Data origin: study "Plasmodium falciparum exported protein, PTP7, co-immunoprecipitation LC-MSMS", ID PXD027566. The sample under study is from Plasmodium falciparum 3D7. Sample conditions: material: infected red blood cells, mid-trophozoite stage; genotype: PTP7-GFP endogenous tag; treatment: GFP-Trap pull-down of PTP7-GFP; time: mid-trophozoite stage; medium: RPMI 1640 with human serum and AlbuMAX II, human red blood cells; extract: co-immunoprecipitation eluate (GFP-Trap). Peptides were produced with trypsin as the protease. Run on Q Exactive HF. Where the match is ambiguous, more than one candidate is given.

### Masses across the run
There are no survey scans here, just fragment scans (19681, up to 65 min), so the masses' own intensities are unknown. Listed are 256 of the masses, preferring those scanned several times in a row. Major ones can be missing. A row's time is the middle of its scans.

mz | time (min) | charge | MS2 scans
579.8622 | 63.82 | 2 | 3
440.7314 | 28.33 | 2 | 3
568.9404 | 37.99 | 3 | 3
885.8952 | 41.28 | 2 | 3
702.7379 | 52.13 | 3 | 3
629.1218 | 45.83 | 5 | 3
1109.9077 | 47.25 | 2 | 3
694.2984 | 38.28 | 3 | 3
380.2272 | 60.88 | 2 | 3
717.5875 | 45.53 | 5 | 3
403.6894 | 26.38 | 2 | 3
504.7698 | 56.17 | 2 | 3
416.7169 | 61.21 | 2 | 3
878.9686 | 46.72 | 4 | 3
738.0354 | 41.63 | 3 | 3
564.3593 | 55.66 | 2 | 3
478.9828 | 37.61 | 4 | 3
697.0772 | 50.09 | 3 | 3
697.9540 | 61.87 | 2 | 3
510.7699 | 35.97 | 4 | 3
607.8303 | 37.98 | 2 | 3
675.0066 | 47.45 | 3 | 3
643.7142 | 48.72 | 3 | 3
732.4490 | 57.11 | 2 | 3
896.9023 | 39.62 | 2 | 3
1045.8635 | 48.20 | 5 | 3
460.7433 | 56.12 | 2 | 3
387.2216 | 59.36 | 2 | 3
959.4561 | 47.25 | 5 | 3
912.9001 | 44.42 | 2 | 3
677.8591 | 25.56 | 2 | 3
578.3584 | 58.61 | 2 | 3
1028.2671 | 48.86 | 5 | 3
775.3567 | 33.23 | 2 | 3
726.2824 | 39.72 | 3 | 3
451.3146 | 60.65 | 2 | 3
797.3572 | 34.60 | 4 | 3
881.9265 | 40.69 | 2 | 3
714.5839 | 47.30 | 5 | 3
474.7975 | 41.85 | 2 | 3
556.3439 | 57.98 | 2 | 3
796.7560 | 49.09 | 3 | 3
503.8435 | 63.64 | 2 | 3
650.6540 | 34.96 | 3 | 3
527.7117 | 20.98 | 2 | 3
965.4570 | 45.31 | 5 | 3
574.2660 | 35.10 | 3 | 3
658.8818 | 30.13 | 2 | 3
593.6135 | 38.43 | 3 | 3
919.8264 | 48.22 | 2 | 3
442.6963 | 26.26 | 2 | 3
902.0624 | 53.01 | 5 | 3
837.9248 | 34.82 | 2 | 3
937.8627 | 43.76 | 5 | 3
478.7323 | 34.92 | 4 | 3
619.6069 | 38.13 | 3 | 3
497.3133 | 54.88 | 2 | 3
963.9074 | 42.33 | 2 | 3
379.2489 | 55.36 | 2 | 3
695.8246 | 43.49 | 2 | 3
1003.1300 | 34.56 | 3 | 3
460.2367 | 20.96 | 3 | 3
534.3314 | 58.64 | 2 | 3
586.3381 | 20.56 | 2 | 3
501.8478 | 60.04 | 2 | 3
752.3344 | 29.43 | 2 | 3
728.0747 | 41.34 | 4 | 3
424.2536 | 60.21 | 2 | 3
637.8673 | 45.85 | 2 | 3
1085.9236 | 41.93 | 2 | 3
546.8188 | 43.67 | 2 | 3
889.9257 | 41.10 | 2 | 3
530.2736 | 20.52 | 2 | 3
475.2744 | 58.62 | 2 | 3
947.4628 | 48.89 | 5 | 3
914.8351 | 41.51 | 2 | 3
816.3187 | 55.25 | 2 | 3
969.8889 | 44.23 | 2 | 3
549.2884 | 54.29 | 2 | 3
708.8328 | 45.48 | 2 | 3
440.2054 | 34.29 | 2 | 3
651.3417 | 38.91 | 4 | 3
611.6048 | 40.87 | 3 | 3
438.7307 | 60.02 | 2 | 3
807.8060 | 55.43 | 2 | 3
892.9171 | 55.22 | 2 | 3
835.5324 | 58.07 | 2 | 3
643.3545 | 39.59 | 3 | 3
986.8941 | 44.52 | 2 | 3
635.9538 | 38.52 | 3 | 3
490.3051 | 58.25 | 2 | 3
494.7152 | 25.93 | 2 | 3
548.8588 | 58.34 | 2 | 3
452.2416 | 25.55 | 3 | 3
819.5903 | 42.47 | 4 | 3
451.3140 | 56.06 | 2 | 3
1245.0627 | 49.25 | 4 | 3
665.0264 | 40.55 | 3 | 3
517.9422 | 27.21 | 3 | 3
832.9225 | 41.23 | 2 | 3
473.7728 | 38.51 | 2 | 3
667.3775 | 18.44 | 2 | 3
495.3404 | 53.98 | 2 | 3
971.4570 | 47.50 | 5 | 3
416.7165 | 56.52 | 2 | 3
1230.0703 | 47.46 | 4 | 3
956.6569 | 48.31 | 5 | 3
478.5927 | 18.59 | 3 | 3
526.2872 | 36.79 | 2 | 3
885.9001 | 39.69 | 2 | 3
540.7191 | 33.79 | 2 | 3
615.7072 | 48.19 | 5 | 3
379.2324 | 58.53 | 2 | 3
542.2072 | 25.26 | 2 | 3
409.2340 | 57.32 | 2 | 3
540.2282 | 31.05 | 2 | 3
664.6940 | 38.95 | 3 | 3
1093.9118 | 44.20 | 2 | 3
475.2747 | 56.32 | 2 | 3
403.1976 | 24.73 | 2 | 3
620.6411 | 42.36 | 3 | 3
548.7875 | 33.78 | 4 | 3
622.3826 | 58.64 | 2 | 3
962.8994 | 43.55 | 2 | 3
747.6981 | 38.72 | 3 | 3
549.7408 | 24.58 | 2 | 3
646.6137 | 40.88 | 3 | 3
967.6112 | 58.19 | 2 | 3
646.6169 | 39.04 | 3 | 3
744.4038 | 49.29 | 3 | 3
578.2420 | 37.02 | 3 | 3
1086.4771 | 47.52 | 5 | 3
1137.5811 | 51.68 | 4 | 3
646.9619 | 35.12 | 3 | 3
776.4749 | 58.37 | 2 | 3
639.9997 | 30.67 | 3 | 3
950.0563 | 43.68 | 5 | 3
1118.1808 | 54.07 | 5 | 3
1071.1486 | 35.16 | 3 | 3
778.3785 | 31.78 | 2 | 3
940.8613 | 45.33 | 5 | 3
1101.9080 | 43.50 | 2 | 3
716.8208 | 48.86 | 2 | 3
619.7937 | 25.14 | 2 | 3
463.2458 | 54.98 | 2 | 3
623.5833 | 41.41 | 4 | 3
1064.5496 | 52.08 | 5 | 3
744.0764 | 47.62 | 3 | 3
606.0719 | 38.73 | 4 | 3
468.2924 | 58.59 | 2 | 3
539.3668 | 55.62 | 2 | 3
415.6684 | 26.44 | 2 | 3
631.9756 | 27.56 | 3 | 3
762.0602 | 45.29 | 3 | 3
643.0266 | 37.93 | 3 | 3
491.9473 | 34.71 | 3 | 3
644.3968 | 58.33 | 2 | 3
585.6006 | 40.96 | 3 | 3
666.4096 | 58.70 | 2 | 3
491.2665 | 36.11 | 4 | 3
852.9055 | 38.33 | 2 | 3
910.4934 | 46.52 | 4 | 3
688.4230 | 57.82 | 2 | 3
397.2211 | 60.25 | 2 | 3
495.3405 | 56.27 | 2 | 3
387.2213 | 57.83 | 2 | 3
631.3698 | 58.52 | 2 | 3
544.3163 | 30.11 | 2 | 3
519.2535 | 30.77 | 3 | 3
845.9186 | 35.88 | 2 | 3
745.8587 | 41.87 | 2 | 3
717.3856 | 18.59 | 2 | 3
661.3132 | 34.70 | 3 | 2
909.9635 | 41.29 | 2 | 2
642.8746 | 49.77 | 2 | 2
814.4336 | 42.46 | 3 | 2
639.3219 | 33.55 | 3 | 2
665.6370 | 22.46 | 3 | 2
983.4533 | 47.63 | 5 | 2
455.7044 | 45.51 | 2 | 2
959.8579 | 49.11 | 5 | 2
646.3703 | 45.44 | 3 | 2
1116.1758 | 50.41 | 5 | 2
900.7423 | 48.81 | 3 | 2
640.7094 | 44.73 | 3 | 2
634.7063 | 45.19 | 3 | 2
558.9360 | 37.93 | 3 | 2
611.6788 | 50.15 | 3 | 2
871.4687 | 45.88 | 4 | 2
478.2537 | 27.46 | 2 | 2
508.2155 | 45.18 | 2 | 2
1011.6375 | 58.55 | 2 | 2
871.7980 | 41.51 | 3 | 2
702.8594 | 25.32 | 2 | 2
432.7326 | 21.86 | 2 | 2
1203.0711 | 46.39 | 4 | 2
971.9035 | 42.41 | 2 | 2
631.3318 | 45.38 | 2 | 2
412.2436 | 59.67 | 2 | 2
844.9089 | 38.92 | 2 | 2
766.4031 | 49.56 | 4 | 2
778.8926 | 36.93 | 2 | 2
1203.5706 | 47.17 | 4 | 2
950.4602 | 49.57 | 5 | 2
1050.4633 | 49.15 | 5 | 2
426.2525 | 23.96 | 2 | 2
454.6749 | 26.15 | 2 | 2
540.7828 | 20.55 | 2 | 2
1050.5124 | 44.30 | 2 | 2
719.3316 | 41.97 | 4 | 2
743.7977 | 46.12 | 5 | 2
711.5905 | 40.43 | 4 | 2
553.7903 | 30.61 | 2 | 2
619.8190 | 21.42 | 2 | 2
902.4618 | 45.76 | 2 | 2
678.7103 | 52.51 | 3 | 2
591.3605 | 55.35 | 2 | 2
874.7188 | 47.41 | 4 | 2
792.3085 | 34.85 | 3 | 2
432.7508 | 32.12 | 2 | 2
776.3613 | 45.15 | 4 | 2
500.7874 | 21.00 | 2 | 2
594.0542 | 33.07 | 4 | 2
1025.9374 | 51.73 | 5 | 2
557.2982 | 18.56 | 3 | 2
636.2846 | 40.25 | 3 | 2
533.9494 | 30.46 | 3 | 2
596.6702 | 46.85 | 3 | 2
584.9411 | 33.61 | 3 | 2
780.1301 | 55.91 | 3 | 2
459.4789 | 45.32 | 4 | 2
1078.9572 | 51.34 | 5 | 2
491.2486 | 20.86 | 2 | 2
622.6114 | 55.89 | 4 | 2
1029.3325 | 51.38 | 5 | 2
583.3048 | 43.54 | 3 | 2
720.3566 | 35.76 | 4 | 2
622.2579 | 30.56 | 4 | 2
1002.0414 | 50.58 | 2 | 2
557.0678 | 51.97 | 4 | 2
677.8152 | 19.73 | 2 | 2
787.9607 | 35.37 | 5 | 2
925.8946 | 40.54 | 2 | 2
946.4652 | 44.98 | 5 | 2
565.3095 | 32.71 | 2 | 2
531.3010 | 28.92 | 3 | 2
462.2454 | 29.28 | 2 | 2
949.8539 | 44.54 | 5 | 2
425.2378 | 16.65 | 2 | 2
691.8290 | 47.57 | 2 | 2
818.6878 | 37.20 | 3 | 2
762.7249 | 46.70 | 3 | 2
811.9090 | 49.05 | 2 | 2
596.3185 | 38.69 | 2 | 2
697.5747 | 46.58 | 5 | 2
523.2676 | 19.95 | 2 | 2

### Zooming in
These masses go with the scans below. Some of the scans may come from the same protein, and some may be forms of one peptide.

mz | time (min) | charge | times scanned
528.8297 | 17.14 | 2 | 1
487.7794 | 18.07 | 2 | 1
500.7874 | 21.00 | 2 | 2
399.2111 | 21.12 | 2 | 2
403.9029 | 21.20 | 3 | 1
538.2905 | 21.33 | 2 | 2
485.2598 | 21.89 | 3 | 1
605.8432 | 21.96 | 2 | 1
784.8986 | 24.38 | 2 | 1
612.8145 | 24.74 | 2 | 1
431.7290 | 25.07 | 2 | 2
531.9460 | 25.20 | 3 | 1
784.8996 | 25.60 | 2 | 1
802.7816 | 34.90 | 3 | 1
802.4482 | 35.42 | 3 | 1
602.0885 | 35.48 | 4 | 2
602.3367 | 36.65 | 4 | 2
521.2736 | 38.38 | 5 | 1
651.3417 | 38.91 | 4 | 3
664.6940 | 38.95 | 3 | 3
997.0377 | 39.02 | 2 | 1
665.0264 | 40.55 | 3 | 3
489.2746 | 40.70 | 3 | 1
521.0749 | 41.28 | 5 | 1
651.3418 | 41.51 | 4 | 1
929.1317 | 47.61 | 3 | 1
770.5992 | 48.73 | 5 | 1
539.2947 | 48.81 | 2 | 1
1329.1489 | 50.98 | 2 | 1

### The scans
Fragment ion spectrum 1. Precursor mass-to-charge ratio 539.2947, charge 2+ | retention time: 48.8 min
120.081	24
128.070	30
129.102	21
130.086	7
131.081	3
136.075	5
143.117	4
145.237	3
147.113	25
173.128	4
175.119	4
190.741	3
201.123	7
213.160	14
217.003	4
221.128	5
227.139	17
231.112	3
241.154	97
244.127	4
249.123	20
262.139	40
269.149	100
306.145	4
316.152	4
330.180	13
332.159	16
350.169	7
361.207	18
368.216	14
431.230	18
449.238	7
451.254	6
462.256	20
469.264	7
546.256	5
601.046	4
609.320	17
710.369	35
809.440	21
Assigned peaks: Imm-F 120.081, y1-H2O 129.102, y1-NH3 130.086, y1 147.113, VT-CO internal 173.128, VT internal 201.123, TF-CO internal 221.128, TF-H2O internal 231.112, a2 241.154, y2-H2O 244.127, TF internal 249.123, y2 262.139, b2 269.149, TVD internal 316.152, TFT-H2O internal 332.159, TFT internal 350.169, y3 361.207, b3 368.216, VTFT internal 449.238, b4-H2O 451.254, y4 462.256, b4 469.264, y5 609.320, y6 710.369, y7 809.440
Proposed peptides: {"[Delta:H(2)C(2)]-IEVTFTVDK": 0.90}

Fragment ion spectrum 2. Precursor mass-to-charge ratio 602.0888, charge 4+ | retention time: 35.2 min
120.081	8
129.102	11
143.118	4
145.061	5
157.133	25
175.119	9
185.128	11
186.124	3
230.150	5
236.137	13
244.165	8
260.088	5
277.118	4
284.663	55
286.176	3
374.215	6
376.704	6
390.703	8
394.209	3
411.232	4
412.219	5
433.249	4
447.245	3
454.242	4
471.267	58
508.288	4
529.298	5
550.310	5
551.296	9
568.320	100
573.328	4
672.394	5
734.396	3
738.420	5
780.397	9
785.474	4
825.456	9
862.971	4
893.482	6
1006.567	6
Assigned peaks: Imm-F 120.081, SG internal 145.061, a2 157.133, y1 175.119, b2 185.128, GK internal 186.124, TK internal 230.150, y4++ 236.137, FE internal 277.118, y5++ 284.663, b3 286.176, y3 374.215, b7++ 390.703, PPAQ internal 394.209, b8++ 447.245, y4-NH3 454.242, y4 471.267, b5 529.298, y5-NH3 551.296, y5 568.320, b13++ 734.396, y7 738.420, b7 780.397, y8 825.456, b16++ 862.971, b8 893.482, b9 1006.567
Proposed peptides: {"ALTKDNHLLGKFELSGIPPAQR": 0.99}

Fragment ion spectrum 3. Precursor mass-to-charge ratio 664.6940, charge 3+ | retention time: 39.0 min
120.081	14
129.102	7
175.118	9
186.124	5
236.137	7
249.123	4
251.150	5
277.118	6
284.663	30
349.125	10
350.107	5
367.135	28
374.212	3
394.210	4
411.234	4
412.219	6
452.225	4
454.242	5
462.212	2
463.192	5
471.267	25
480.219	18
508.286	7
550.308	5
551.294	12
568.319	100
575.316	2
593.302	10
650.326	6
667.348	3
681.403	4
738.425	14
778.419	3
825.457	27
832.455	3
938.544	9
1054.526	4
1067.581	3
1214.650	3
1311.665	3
Against scan 2, this peptide measures about 413.27 Da lighter. Recurring here: scan 2's y1, y3, y4, y4++, y5, y5++, y7 and y8. Moved by the same mass: scan 2's b7 to 367.135 (b3 here), b8 to 480.219 (b4 here), b9 to 593.302 (b5 here).
Assigned peaks: Imm-F 120.081, y1 175.118, GK internal 186.124, y4++ 236.137, FE-CO internal 249.123, HL internal 251.150, FE internal 277.118, y5++ 284.663, b3-H2O 349.125, b3-NH3 350.107, b3 367.135, y3 374.212, PPAQ internal 394.210, a4 452.225, y4-NH3 454.242, b4-H2O 462.212, b4-NH3 463.192, y4 471.267, b4 480.219, y5-NH3 551.294, y5 568.319, b5 593.302, b6 650.326, y6 681.403, y7 738.425, b7 778.419, y8 825.457, y9 938.544, b9 1054.526, y10 1067.581, y11 1214.650, b12 1311.665
Proposed peptides: {"DNHLLGKFELSGIPPAQR": 0.99}

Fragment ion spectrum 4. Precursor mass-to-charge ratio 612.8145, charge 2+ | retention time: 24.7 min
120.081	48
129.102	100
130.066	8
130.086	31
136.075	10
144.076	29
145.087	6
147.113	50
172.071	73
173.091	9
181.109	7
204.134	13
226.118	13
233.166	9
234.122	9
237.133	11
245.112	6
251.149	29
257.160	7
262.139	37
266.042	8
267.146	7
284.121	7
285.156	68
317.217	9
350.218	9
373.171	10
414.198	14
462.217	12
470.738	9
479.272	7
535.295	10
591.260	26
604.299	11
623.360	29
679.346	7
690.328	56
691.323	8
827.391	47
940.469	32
Assigned peaks: y1-H2O 129.102, y1-NH3 130.086, a2 144.076, y1 147.113, b2 172.071, HV internal 237.133, y2-NH3 245.112, LH internal 251.149, a3 257.160, y2 262.139, b3-H2O 267.146, b3 285.156, LHV internal 350.218, y3-H2O 373.171, y7++ 414.198, y4 462.217, y8++ 470.738, b5 535.295, y5 591.260, parent-NH3++ 604.299, y6 690.328, y7 827.391, y8 940.469
Proposed peptides: {"NGILHVEAEDK": 0.99}

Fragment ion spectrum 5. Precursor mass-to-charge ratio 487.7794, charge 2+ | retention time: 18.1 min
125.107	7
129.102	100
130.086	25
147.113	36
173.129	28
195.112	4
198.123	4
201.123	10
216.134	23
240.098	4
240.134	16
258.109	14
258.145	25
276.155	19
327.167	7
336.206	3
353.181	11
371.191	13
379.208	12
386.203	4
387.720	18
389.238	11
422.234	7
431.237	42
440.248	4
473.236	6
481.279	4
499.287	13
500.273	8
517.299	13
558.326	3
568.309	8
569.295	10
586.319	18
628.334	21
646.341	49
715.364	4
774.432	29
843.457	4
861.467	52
Assigned peaks: y1-H2O 129.102, y1-NH3 130.086, y1 147.113, a2 173.129, SK-H2O internal 198.123, b2 201.123, SK internal 216.134, EQ-H2O internal 240.098, EQ internal 258.109, y2-H2O 258.145, y2 276.155, EQI-H2O internal 353.181, EQI internal 371.191, y6-NH3++ 379.208, KEQ internal 386.203, y6++ 387.720, y3 389.238, y7-H2O++ 422.234, y7++ 431.237, b4-H2O 440.248, SKEQ internal 473.236, y4-H2O 499.287, y4-NH3 500.273, y4 517.299, a5 558.326, b5-H2O 568.309, b5-NH3 569.295, b5 586.319, y5-H2O 628.334, y5 646.341, y6 774.432, y7-H2O 843.457, y7 861.467
Proposed peptides: {"LSKEQIEK": 0.99}

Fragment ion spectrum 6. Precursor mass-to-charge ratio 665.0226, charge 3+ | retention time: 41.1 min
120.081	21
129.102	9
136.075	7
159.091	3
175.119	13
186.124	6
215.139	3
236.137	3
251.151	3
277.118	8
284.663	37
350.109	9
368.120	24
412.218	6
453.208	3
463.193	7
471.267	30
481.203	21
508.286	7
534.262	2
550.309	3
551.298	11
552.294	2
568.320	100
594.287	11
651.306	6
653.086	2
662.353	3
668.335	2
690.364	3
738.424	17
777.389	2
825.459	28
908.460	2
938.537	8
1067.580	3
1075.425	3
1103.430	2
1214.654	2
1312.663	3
Relative to scan 3, this peptide measures about 0.99 Da heavier. Recurring here: that scan's y4++, y5, y5++, y7, y8, y9, y10 and y11. Shifted by that mass: scan 3's b3 to 368.120, b4 to 481.203, b5 to 594.287, b6 to 651.306, b12 to 1312.663.
Assigned peaks: Imm-F 120.081, y1 175.119, GK internal 186.124, y4++ 236.137, HL internal 251.151, FE internal 277.118, y5++ 284.663, b3-H2O 350.109, b3 368.120, a4 453.208, b4-H2O 463.193, y4 471.267, b4 481.203, y5-NH3 551.298, y5 568.320, b5 594.287, b6 651.306, y7 738.424, y8 825.459, b8-H2O 908.460, y9 938.537, y10 1067.580, y11 1214.654, b12 1312.663
Proposed peptides: {"DN[Deamidated]HLLGKFELSGIPPAQR": 0.95}

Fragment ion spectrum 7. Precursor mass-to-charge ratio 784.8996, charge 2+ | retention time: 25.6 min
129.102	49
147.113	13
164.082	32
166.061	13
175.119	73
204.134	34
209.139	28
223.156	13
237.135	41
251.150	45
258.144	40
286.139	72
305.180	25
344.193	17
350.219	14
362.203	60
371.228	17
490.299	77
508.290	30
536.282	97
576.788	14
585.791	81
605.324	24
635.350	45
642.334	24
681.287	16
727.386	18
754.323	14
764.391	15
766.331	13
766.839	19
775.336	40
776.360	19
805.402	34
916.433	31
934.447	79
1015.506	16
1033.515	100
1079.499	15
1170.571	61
Assigned peaks: y1-H2O 129.102, y1 147.113, y2 204.134, HV-CO internal 209.139, LH-CO internal 223.156, HV internal 237.135, LH internal 251.150, a3 258.144, b3 286.139, y3 305.180, y4-H2O 344.193, LHV internal 350.219, y4 362.203, y5 490.299, a5 508.290, b5 536.282, y11-H2O++ 576.788, y11++ 585.791, y6 605.324, b6 635.350, y12++ 642.334, y14++ 727.386, b7 764.391, y8 805.402, y9-H2O 916.433, y9 934.447, y10-H2O 1015.506, y10 1033.515, b10 1079.499, y11 1170.571
Proposed peptides: {"N[Deamidated]GILHVEAEDKGTGK": 0.99}

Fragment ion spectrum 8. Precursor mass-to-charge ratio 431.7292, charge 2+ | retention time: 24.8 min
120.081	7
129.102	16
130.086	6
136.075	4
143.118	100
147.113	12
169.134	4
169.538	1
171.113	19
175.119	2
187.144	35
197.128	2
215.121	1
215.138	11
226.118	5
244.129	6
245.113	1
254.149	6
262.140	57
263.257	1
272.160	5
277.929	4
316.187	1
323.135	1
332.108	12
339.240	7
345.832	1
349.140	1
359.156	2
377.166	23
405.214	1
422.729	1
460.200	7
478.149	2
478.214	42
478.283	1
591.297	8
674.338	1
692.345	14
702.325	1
Assigned peaks: y1-H2O 129.102, y1-NH3 130.086, a2 143.118, y1 147.113, b2 171.113, IT-CO internal 187.144, IT-H2O internal 197.128, IT internal 215.138, y2-H2O 244.129, y2-NH3 245.113, b3-H2O 254.149, y2 262.140, b3 272.160, TIT internal 316.187, TN[Deamidated]D internal 332.108, y3-H2O 359.156, y3 377.166, y4-H2O 460.200, y4 478.214, y5 591.297, y6-H2O 674.338, y6 692.345
Proposed peptides: {"GITITN[Deamidated]DK": 0.99}

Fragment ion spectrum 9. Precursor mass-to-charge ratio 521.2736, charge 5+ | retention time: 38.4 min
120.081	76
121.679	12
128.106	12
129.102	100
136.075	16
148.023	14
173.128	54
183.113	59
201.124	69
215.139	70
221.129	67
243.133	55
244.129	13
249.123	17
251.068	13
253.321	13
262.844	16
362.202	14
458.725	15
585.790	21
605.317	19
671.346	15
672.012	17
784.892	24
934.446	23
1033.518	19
Assigned peaks: Imm-F 120.081, y1-H2O 129.102, VT-CO internal 173.128, VT-H2O internal 183.113, VT internal 201.124, a2 215.139, TF-CO internal 221.129, b2 243.133, DK internal 244.129, TF internal 249.123, y4 362.202, y9-H2O++ 458.725, y11++ 585.790, y19+++ 671.346, y15++ 784.892, y9 934.446, y10 1033.518
Proposed peptides: {"IEVTFTVDKN[Deamidated]GILHVEAEDKGTGK with an M+1 precursor": 0.90}

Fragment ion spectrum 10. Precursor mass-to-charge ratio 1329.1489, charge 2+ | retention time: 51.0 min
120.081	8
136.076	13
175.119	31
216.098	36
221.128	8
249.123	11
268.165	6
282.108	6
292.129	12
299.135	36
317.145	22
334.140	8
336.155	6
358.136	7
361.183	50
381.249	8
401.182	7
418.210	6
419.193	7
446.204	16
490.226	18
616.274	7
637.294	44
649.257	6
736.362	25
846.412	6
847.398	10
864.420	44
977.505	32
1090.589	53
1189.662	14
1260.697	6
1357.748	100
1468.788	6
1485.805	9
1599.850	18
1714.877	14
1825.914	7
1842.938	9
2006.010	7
Assigned peaks: Imm-F 120.081, Imm-Y 136.076, y1 175.119, b2 216.098, TF-CO internal 221.128, TF internal 249.123, PAV internal 268.165, YQ internal 292.129, b3-H2O 299.135, b3 317.145, FEG internal 334.140, TFS internal 336.155, QDN internal 358.136, y3 361.183, PAVL internal 381.249, b4-H2O 446.204, y4 490.226, y5 637.294, y6 736.362, y7-H2O 846.412, y7-NH3 847.398, y7 864.420, y8 977.505, y9 1090.589, y10 1189.662, y11 1260.697, y12 1357.748, y13-NH3 1468.788, y13 1485.805, y14 1599.850, y15 1714.877, y16-NH3 1825.914, y16 1842.938, y17 2006.010
Proposed peptides: {"SQTFSTYQDNQPAVLIQVFEGER": 0.99}

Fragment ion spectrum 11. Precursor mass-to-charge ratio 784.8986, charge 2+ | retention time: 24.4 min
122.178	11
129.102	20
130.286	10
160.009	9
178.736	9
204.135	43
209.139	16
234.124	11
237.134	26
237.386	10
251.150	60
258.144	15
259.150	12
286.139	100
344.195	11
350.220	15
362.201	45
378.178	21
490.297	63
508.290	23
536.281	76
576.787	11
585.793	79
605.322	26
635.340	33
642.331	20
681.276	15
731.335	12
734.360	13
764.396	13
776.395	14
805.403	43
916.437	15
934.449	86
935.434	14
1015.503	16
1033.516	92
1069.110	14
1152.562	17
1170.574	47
Same precursor as scan 7. Recurring here: scan 7's y5, y6, y8, y9, y10, y11, y11++ and y12++.
Assigned peaks: y1-H2O 129.102, y2 204.135, HV-CO internal 209.139, HV internal 237.134, LH internal 251.150, a3 258.144, b3 286.139, y4-H2O 344.195, LHV internal 350.220, y4 362.201, y5 490.297, a5 508.290, b5 536.281, y11-H2O++ 576.787, y11++ 585.793, y6 605.322, b6 635.340, y12++ 642.331, y7 734.360, b7 764.396, parent-NH3++ 776.395, y8 805.403, y9-H2O 916.437, y9 934.449, y10-H2O 1015.503, y10 1033.516, y11-H2O 1152.562, y11 1170.574
Proposed peptides: {"N[Deamidated]GILHVEAEDKGTGK": 0.98}

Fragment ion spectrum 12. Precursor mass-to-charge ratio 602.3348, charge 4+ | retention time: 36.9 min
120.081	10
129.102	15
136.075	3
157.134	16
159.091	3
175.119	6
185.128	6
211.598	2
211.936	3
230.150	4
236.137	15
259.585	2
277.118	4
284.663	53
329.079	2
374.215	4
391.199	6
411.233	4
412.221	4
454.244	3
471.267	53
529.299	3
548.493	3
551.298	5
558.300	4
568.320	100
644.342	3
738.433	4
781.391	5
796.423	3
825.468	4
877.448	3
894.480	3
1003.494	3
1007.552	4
Relative to scan 2, this peptide measures about 0.98 Da heavier. The peaks in common include that scan's y1, y3, y4, y4++, y5, y5++, y7 and y8. Shifted by that mass, divided by the ion's charge: scan 2's b7 to 781.391, b7++ to 391.199, b8 to 894.480, b9 to 1007.552.
Assigned peaks: Imm-F 120.081, a2 157.134, y1 175.119, b2 185.128, TK internal 230.150, y4++ 236.137, FE internal 277.118, y5++ 284.663, y3 374.215, b7++ 391.199, y4-NH3 454.244, y4 471.267, b5 529.299, y5-NH3 551.298, y5 568.320, y7 738.433, b7 781.391, y8 825.468, b8-NH3 877.448, b8 894.480, b9 1007.552
Proposed peptides: {"ALTKDN[Deamidated]HLLGKFELSGIPPAQR": 0.95}

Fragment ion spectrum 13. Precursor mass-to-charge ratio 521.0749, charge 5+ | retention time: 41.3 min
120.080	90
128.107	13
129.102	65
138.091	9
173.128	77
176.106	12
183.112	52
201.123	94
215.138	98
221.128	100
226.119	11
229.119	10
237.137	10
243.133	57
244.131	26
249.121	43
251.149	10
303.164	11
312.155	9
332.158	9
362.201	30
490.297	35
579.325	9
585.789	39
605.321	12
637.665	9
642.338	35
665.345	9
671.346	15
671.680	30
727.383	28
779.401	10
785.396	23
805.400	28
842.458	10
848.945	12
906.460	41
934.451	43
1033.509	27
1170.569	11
Against scan 7, the neutral mass is about 1032.55 Da heavier. The peaks in common include that scan's y6, y8, y9, y10, y11, y11++, y12++ and y14++.
Assigned peaks: Imm-F 120.080, y1-H2O 129.102, VT-CO internal 173.128, VT-H2O internal 183.112, VT internal 201.123, a2 215.138, TF-CO internal 221.128, EV internal 229.119, y5-NH3++ 237.137, b2 243.133, DK internal 244.131, TF internal 249.121, LH internal 251.149, y6++ 303.164, y9+++ 312.155, y4 362.201, y5 490.297, y11++ 585.789, y6 605.321, y18+++ 637.665, y12++ 642.338, y19+++ 671.346, y19+++ 13C 671.680, y14++ 727.383, y8 805.400, y16++ 848.945, y17++ 906.460, y9 934.451, y10 1033.509, y11 1170.569
Proposed peptides: {"IEVTFTVDKN[Deamidated]GILHVEAEDKGTGK": 0.90}

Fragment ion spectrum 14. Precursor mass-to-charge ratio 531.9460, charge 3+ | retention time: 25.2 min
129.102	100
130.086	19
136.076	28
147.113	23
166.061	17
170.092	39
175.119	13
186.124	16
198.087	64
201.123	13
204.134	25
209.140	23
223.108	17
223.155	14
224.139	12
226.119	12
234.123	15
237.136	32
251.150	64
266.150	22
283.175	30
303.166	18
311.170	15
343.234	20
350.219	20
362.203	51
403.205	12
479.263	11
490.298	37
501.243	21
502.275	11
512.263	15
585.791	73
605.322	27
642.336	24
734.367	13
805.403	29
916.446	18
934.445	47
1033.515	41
Compared with scan 7, the neutral mass is about 25.03 Da heavier. Shared peaks include that scan's y4, y5, y6, y8, y9, y10, y11++ and y12++. Moved by the same mass: that scan's b3 to 311.170.
Assigned peaks: y1-H2O 129.102, y1-NH3 130.086, y1 147.113, a2 170.092, y2-H2O 186.124, b2 198.087, y2 204.134, HV-CO internal 209.140, LH-CO internal 223.155, HV internal 237.136, LH internal 251.150, a3 283.175, y6++ 303.166, b3 311.170, LHV internal 350.219, y4 362.203, y8++ 403.205, LHVE internal 479.263, y5 490.298, y11++ 585.791, y6 605.322, y12++ 642.336, y7 734.367, y8 805.403, y9 934.445, y10 1033.515
Proposed peptides: {"[Delta:H(2)C(2)]-NGILHVEAEDKGTGK": 0.90}

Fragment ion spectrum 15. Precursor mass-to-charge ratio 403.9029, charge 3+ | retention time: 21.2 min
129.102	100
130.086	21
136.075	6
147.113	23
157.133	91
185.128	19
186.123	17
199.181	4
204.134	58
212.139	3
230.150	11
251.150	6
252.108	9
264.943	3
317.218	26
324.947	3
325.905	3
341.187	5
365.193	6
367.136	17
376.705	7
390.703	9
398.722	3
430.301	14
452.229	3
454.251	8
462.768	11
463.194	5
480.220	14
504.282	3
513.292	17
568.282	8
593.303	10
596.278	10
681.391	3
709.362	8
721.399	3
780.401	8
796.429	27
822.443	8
Relative to scan 2, this peptide measures about 1195.64 Da lighter. Shared peaks include that scan's b2, b7 and b7++.
Assigned peaks: y1-H2O 129.102, y1-NH3 130.086, y1 147.113, a2 157.133, b2 185.128, y2-H2O 186.123, y2 204.134, TK-H2O internal 212.139, TK internal 230.150, HL internal 251.150, NH internal 252.108, y3 317.218, NHL internal 365.193, DNH internal 367.136, b7++ 390.703, y7++ 398.722, y4 430.301, y8-NH3++ 454.251, y8++ 462.768, DNHL internal 480.220, y9-H2O++ 504.282, y9++ 513.292, b7 780.401, y7 796.429
Proposed peptides: {"ALTKDNHLLGK": 0.99}

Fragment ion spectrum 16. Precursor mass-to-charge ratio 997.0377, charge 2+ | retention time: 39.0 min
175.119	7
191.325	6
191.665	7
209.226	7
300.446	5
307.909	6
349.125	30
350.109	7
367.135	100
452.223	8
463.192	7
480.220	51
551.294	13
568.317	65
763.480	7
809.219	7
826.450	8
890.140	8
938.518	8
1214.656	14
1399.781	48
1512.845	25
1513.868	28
Assigned peaks: y1 175.119, b3-H2O 349.125, b3-NH3 350.109, b3 367.135, a4 452.223, b4-NH3 463.192, b4 480.220, y5-NH3 551.294, y5 568.317, y11 1214.656, y13 1399.781, y14 1512.845
Proposed peptides: {"DNHLLGKFELSGIPPAQR with an M+1 precursor": 0.90}

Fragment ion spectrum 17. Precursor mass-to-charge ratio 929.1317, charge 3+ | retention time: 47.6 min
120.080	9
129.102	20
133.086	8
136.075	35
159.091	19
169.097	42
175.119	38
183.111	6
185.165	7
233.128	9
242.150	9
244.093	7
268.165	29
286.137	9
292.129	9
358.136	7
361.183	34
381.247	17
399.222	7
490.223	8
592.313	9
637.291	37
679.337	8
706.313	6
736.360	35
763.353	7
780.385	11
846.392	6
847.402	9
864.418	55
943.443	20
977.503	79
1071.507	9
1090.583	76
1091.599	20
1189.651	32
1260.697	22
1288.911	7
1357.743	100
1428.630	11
Relative to scan 10, the neutral mass is about 128.09 Da heavier. Recurring here: scan 10's y5, y6, y7, y8, y9, y10, y11 and y12.
Assigned peaks: Imm-F 120.080, Imm-Y 136.075, PA internal 169.097, y1 175.119, IQ internal 242.150, QD internal 244.093, PAV internal 268.165, YQ internal 292.129, QDN internal 358.136, y3 361.183, PAVL internal 381.247, y4 490.223, b5 592.313, y5 637.291, b6 679.337, b12-NH3++ 706.313, y6 736.360, b13++ 763.353, b7 780.385, y7-NH3 847.402, y7 864.418, b8 943.443, y8 977.503, b9 1071.507, y9 1090.583, y10 1189.651, y11 1260.697, y12 1357.743, b12 1428.630
Proposed peptides: {"KSQTFSTYQDNQPAVLIQVFEGER": 0.99}

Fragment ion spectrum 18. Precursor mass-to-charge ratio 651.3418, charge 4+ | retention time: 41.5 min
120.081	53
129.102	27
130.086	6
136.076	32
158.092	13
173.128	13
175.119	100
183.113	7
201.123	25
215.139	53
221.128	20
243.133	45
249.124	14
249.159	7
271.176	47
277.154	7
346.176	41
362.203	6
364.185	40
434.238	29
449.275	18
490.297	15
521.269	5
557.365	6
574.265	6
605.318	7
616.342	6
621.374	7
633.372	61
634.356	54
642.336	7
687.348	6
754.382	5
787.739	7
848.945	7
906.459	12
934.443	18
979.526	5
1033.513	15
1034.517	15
Assigned peaks: Imm-F 120.081, y1-H2O 129.102, y1-NH3 130.086, a2 215.139, b2 243.133, y4 362.203, y5 490.297, y6 605.318, y12++ 642.336, y16++ 848.945, y17++ 906.459, y9 934.443, y10 1033.513, y10 13C 1034.517
Proposed peptides: {"IEVTFTVDKN[Deamidated]GILHVEAEDKGTGK with an M+1 precursor": 0.90}

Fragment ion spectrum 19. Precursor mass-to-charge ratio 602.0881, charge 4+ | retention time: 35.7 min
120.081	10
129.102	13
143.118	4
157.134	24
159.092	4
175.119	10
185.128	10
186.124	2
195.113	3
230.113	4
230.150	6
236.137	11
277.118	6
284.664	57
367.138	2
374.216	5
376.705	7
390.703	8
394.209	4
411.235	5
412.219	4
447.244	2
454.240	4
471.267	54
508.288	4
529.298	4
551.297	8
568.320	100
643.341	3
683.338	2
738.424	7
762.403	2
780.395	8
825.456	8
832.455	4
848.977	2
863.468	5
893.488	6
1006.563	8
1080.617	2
The same precursor as scan 2. Shared peaks include that scan's y1, y3, y4, y4++, y5, y5++, y7 and y8.
Assigned peaks: Imm-F 120.081, a2 157.134, y1 175.119, b2 185.128, GK internal 186.124, PP internal 195.113, TK internal 230.150, y4++ 236.137, FE internal 277.118, y5++ 284.664, DNH internal 367.138, y3 374.216, b7++ 390.703, PPAQ internal 394.209, b8++ 447.244, y4-NH3 454.240, y4 471.267, b5 529.298, y5-NH3 551.297, y5 568.320, b6 643.341, y7 738.424, b7 780.395, y8 825.456, b8 893.488, b9 1006.563
Proposed peptides: {"ALTKDNHLLGKFELSGIPPAQR": 0.99}

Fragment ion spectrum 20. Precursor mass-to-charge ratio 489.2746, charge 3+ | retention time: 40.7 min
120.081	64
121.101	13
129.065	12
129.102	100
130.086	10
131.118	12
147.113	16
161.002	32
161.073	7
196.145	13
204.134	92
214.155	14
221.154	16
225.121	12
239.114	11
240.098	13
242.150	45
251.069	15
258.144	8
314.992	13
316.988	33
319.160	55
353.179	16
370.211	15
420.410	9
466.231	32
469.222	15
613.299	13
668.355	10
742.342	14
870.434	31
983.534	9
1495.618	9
Assigned peaks: Imm-F 120.081, y1-H2O 129.102, y1-NH3 130.086, y1 147.113, y2 204.134, a2 214.155, b2-NH3 225.121, b2 242.150, KE internal 258.144, y3 319.160, b3-NH3 353.179, b3 370.211, y4 466.231, y5 613.299, y11-NH3++ 668.355, y6 742.342, y7 870.434
Proposed peptides: {"IQQIIKEFFN[Deamidated]GK": 0.99}

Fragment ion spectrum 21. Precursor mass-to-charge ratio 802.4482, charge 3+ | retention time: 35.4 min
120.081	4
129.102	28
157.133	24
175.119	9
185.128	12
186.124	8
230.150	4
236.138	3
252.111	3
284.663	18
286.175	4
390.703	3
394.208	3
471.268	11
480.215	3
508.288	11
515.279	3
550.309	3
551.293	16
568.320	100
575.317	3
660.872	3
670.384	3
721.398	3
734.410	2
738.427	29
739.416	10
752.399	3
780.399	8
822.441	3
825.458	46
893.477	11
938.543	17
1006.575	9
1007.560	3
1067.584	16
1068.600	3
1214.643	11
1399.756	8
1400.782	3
The same neutral mass as scan 19, in a different charge state and at about the same time. The peaks in common include scan 19's b9, y1, y4, y4++, y5, y5++, y7 and y8.
Assigned peaks: Imm-F 120.081, a2 157.133, y1 175.119, b2 185.128, GK internal 186.124, TK internal 230.150, y4++ 236.138, NH internal 252.111, y5++ 284.663, b3 286.175, b7++ 390.703, PPAQ internal 394.208, y4 471.268, y5-NH3 551.293, y5 568.320, b12-H2O++ 660.872, y7-NH3 721.398, b13++ 734.410, y7 738.427, b7 780.399, y8 825.458, b8 893.477, y9 938.543, b9 1006.575, b19-H2O++ 1007.560, y10 1067.584, y11 1214.643, y13 1399.756
Proposed peptides: {"ALTKDNHLLGKFELSGIPPAQR": 0.99}

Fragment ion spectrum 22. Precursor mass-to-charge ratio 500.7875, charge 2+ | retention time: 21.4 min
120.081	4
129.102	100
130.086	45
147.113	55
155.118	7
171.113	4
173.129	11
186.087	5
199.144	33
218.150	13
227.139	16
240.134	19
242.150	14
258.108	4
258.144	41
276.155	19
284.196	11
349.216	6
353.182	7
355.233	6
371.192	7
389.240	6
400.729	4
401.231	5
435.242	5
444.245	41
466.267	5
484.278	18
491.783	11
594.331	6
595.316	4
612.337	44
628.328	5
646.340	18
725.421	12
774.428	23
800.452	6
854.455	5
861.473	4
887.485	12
Against scan 5, this peptide measures about 26.02 Da heavier. Recurring here: that scan's y1, y2, y3, y5, y6 and y7. Moved by the same mass: that scan's b2 to 227.139, b5 to 612.337.
Assigned peaks: y1-H2O 129.102, y1-NH3 130.086, y1 147.113, a2 199.144, b2 227.139, QI internal 242.150, EQ internal 258.108, y2-H2O 258.144, y2 276.155, EQI-H2O internal 353.182, b3 355.233, EQI internal 371.192, y3 389.240, b4-H2O 466.267, b4 484.278, parent-H2O++ 491.783, b5-H2O 594.331, b5-NH3 595.316, b5 612.337, y5-H2O 628.328, y5 646.340, b6 725.421, y6 774.428, b7 854.455, y7 861.473
Proposed peptides: {"[Delta:H(2)C(2)]-LSKEQIEK": 0.50}

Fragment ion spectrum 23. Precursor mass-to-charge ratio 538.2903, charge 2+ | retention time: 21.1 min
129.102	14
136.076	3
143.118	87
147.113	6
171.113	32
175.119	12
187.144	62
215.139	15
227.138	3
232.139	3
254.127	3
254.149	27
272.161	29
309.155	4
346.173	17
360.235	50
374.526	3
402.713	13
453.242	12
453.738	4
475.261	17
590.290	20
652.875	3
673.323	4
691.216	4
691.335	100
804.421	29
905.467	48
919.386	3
Compared with scan 8, the neutral mass is about 213.12 Da heavier. The peaks in common include scan 8's b2 and b3. Moved by the same mass: scan 8's y1 to 360.235 (y3 here), y2 to 475.261 (y4 here), y3 to 590.290 (y5 here), y4 to 691.335 (y6 here), y5 to 804.421 (y7 here).
Assigned peaks: a2 143.118, b2 171.113, y1 175.119, IT-CO internal 187.144, IT internal 215.139, y2 232.139, b3-H2O 254.149, b3 272.161, y6++ 346.173, y3 360.235, y7++ 402.713, y8++ 453.242, y4 475.261, y5 590.290, y6-H2O 673.323, y6 691.335, y7 804.421, y8 905.467
Proposed peptides: {"GITITN[Deamidated]DKGR": 0.99}

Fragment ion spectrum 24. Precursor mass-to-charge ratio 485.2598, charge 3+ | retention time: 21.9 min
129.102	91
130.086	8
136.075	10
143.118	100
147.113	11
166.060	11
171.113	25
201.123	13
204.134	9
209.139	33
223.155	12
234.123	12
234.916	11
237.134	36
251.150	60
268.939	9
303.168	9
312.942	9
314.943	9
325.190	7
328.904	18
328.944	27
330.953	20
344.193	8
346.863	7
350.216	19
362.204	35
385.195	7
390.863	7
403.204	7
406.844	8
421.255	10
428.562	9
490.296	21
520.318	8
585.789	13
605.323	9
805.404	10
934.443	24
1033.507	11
Against scan 11, the neutral mass is about 115.03 Da lighter. Shared peaks include scan 11's y2, y4, y5, y6, y8, y9, y10 and y11++. Shifted by that mass: that scan's b3 to 171.113 (b2 here), b5 to 421.255 (b4 here), b6 to 520.318 (b5 here).
Assigned peaks: y1-H2O 129.102, y1-NH3 130.086, a2 143.118, y1 147.113, b2 171.113, y2 204.134, HV-CO internal 209.139, LH-CO internal 223.155, HV internal 237.134, LH internal 251.150, y6++ 303.168, b6++ 325.190, y4-H2O 344.193, LHV internal 350.216, y4 362.204, y11+++ 390.863, y8++ 403.204, b4 421.255, y5 490.296, b5 520.318, y11++ 585.789, y6 605.323, y8 805.404, y9 934.443, y10 1033.507
Proposed peptides: {"GILHVEAEDKGTGK": 0.99}

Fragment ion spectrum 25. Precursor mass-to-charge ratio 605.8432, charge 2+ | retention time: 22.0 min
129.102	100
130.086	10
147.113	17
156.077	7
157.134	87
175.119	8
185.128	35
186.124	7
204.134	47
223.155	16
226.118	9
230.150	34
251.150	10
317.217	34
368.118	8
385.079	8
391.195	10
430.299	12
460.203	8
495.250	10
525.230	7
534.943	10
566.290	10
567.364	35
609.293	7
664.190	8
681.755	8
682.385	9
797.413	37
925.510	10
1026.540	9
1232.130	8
Against scan 15, this peptide measures about 0.98 Da heavier. The peaks in common include scan 15's b2, y1, y2, y3 and y4. Shifted by that mass, divided by the ion's charge: that scan's b7++ to 391.195, y7 to 797.413.
Assigned peaks: y1-H2O 129.102, y1-NH3 130.086, y1 147.113, a2 157.134, b2 185.128, y2-H2O 186.124, y2 204.134, HL-CO internal 223.155, TK internal 230.150, HL internal 251.150, y3 317.217, DN[Deamidated]H internal 368.118, b7++ 391.195, y4 430.299, TKDN[Deamidated] internal 460.203, y5 567.364, y6 682.385, y7 797.413, y8 925.510
Proposed peptides: {"ALTKDN[Deamidated]HLLGK": 0.98}

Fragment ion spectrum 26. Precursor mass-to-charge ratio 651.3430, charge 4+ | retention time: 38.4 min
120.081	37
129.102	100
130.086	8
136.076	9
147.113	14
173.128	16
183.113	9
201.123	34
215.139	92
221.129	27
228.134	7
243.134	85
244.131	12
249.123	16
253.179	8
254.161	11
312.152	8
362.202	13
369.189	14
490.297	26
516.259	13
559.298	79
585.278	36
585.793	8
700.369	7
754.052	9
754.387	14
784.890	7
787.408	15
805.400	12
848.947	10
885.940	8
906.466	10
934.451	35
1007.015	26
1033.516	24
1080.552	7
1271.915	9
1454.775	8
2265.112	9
Assigned peaks: Imm-F 120.081, y1-H2O 129.102, y1-NH3 130.086, y1 147.113, VT-CO internal 173.128, VT-H2O internal 183.113, VT internal 201.123, a2 215.139, TF-CO internal 221.129, b2 243.134, DK internal 244.131, TF internal 249.123, y9+++ 312.152, y4 362.202, y5 490.297, y11++ 585.793, y21+++ 754.052, y21+++ 13C 754.387, y15++ 784.890, y8 805.400, y16++ 848.947, y17++ 906.466, y9 934.451, y10 1033.516
Proposed peptides: {"IEVTFTVDKN[Deamidated]GILHVEAEDKGTGK with an M+1 precursor": 0.90}

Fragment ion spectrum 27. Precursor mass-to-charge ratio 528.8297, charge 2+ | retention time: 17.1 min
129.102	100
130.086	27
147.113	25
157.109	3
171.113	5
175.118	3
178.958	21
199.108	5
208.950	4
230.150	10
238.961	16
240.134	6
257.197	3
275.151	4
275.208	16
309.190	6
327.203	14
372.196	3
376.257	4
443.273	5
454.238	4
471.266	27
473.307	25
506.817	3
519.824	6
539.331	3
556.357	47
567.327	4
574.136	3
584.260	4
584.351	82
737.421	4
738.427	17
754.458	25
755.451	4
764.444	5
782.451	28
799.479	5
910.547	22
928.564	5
Assigned peaks: y1-H2O 129.102, y1-NH3 130.086, y1 147.113, PT-CO internal 171.113, PT internal 199.108, TK internal 230.150, y2-H2O 257.197, y2 275.208, PTK-H2O internal 309.190, PTK internal 327.203, b3 372.196, y3 376.257, a4 443.273, b4-NH3 454.238, b4 471.266, y4 473.307, parent-H2O++ 519.824, a5 556.357, b5-NH3 567.327, b5 584.351, a7 754.458, b7-H2O 764.444, b7 782.451, b8 910.547
Proposed peptides: {"RNTVIPTKK": 0.98}

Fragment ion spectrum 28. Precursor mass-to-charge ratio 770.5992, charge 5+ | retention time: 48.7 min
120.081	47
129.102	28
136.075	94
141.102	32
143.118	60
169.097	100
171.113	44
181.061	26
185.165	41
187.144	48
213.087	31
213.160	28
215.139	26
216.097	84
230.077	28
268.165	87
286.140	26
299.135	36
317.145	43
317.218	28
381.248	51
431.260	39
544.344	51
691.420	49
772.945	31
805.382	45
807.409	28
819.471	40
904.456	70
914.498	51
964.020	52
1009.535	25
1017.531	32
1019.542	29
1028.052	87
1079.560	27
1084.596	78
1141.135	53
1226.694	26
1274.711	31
Assigned peaks: Imm-F 120.081, y1-H2O 129.102, Imm-Y 136.075, b2 216.097, PAV internal 268.165, b3-H2O 299.135, b3 317.145, y3 317.218, PAVL internal 381.248, y17++ 964.020, y18-NH3++ 1019.542, y18++ 1028.052, y19++ 1084.596, y20++ 1141.135, y23++ 1274.711
Proposed peptides: {"SQTFSTYQDNQPAVLIQVFEGERALTKDNHLLGK with an M+1 precursor": 0.85}

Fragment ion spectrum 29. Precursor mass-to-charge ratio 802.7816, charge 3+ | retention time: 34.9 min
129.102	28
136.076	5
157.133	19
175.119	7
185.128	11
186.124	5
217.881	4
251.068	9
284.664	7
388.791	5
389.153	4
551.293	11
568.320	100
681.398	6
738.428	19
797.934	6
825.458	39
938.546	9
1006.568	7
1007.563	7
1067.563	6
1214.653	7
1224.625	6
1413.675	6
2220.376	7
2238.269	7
Assigned peaks: a2 157.133, y1 175.119, b2 185.128, GK internal 186.124, y5++ 284.664, y5-NH3 551.293, y5 568.320, y6 681.398, y7 738.428, y8 825.458, y9 938.546, b9 1006.568, b19-H2O++ 1007.563, y11 1214.653
Proposed peptides: {"ALTKDNHLLGKFELSGIPPAQR with an M+1 precursor": 0.90}

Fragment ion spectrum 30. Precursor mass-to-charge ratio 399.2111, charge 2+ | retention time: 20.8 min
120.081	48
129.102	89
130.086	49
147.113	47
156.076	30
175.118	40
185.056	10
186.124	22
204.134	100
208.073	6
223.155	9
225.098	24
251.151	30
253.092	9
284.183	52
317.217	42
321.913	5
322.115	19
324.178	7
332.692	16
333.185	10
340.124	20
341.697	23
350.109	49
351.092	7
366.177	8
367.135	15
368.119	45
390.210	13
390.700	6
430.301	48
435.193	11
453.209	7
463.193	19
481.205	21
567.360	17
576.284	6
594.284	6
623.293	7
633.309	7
Against scan 25, this peptide measures about 413.26 Da lighter. The peaks in common include that scan's y1, y2, y3, y4 and y5.
Assigned peaks: y1-H2O 129.102, y1-NH3 130.086, y1 147.113, y2-H2O 186.124, y2 204.134, HL-CO internal 223.155, N[Deamidated]H-CO internal 225.098, HL internal 251.151, N[Deamidated]H internal 253.092, y5++ 284.183, y3 317.217, y6-NH3++ 333.185, a3 340.124, y6++ 341.697, b3-H2O 350.109, b3-NH3 351.092, N[Deamidated]HL internal 366.177, b3 368.119, parent-NH3++ 390.700, y4 430.301, a4 453.209, b4-H2O 463.193, b4 481.205, y5 567.360, b5 594.284
Proposed peptides: {"DN[Deamidated]HLLGK": 0.99}

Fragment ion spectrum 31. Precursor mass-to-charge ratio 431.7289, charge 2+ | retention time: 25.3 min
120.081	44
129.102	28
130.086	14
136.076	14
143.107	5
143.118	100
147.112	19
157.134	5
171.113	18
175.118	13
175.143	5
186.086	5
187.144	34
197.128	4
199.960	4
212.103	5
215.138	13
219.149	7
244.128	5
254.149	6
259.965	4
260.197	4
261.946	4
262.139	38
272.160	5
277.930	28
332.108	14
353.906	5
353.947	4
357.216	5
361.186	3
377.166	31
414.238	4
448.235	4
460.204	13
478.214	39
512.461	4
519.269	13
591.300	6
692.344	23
Same precursor as scan 8. Recurring here: that scan's b2, b3, y1, y2, y3, y4, y5 and y6.
Assigned peaks: y1-H2O 129.102, y1-NH3 130.086, a2 143.118, y1 147.112, b2 171.113, IT-CO internal 187.144, IT-H2O internal 197.128, IT internal 215.138, y2-H2O 244.128, b3-H2O 254.149, y2 262.139, b3 272.160, TN[Deamidated]D internal 332.108, y3 377.166, y4-H2O 460.204, y4 478.214, y5 591.300, y6 692.344
Proposed peptides: {"GITITN[Deamidated]DK": 0.99}

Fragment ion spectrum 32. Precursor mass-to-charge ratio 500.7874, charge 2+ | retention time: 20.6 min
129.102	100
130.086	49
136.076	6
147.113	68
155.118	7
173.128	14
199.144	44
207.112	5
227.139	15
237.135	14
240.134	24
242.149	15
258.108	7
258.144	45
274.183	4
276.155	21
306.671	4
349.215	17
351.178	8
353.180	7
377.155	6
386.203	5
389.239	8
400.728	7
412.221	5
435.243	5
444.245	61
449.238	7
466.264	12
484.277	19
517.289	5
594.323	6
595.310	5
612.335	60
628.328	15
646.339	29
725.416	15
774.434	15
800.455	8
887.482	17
Assigned peaks: -
Proposed peptides: not identified

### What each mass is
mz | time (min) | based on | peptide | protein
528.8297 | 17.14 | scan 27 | RNTVIPTKK | Endoplasmic reticulum chaperone BIP (Q8I2X4)
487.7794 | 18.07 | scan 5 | LSKEQIEK | Endoplasmic reticulum chaperone BIP (Q8I2X4)
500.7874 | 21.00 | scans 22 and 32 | [Delta:H(2)C(2)]-LSKEQIEK (uncertain) | Endoplasmic reticulum chaperone BIP (Q8I2X4), if the peptide is right
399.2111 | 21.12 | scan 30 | DN[Deamidated]HLLGK | Endoplasmic reticulum chaperone BIP (Q8I2X4)
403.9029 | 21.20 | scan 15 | ALTKDNHLLGK | Endoplasmic reticulum chaperone BIP (Q8I2X4)
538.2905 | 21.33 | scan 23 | GITITN[Deamidated]DKGR | Endoplasmic reticulum chaperone BIP (Q8I2X4)
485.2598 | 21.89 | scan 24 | GILHVEAEDKGTGK | Endoplasmic reticulum chaperone BIP (Q8I2X4)
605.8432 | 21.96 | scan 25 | ALTKDN[Deamidated]HLLGK | Endoplasmic reticulum chaperone BIP (Q8I2X4)
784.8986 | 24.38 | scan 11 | N[Deamidated]GILHVEAEDKGTGK | Endoplasmic reticulum chaperone BIP (Q8I2X4)
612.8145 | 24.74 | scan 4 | NGILHVEAEDK | Endoplasmic reticulum chaperone BIP (Q8I2X4)
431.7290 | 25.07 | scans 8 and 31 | GITITN[Deamidated]DK | Endoplasmic reticulum chaperone BIP (Q8I2X4)
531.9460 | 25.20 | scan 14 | [Delta:H(2)C(2)]-NGILHVEAEDKGTGK | Endoplasmic reticulum chaperone BIP (Q8I2X4)
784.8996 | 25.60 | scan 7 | N[Deamidated]GILHVEAEDKGTGK | Endoplasmic reticulum chaperone BIP (Q8I2X4)
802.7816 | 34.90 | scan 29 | ALTKDNHLLGKFELSGIPPAQR with an M+1 precursor | Endoplasmic reticulum chaperone BIP (Q8I2X4)
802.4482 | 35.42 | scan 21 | ALTKDNHLLGKFELSGIPPAQR | Endoplasmic reticulum chaperone BIP (Q8I2X4)
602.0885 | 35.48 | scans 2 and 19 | ALTKDNHLLGKFELSGIPPAQR | Endoplasmic reticulum chaperone BIP (Q8I2X4)
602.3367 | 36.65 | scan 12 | ALTKDN[Deamidated]HLLGKFELSGIPPAQR | Endoplasmic reticulum chaperone BIP (Q8I2X4)
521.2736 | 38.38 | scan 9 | IEVTFTVDKN[Deamidated]GILHVEAEDKGTGK with an M+1 precursor | Endoplasmic reticulum chaperone BIP (Q8I2X4)
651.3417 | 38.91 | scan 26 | IEVTFTVDKN[Deamidated]GILHVEAEDKGTGK with an M+1 precursor | Endoplasmic reticulum chaperone BIP (Q8I2X4)
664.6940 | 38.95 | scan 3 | DNHLLGKFELSGIPPAQR | Endoplasmic reticulum chaperone BIP (Q8I2X4)
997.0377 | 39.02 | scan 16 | DNHLLGKFELSGIPPAQR with an M+1 precursor | Endoplasmic reticulum chaperone BIP (Q8I2X4)
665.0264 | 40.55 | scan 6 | DN[Deamidated]HLLGKFELSGIPPAQR | Endoplasmic reticulum chaperone BIP (Q8I2X4)
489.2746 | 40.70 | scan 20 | IQQIIKEFFN[Deamidated]GK | Endoplasmic reticulum chaperone BIP (Q8I2X4)
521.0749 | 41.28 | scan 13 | IEVTFTVDKN[Deamidated]GILHVEAEDKGTGK | Endoplasmic reticulum chaperone BIP (Q8I2X4)
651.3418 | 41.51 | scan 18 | IEVTFTVDKN[Deamidated]GILHVEAEDKGTGK with an M+1 precursor | Endoplasmic reticulum chaperone BIP (Q8I2X4)
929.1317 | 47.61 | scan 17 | KSQTFSTYQDNQPAVLIQVFEGER | Endoplasmic reticulum chaperone BIP (Q8I2X4)
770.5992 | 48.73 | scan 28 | SQTFSTYQDNQPAVLIQVFEGERALTKDNHLLGK with an M+1 precursor | Endoplasmic reticulum chaperone BIP (Q8I2X4)
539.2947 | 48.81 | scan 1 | [Delta:H(2)C(2)]-IEVTFTVDK | Endoplasmic reticulum chaperone BIP (Q8I2X4)
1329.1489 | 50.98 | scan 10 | SQTFSTYQDNQPAVLIQVFEGER | Endoplasmic reticulum chaperone BIP (Q8I2X4)

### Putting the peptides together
- Scans 1, 2, 3, 4, 5, 6, 7, 8, 9, 10, 11, 12, 13, 14, 15, 16, 17, 18, 19, 20, 21, 23, 24, 25, 26, 27, 28, 29, 30 and 31: 17 peptides of Endoplasmic reticulum chaperone BIP (PF3D7_0917900, Q8I2X4). These scans cover residues 368-379, 435-488, 493-516 and 519-536 of its 652 residues. Scan 22 may belong here too.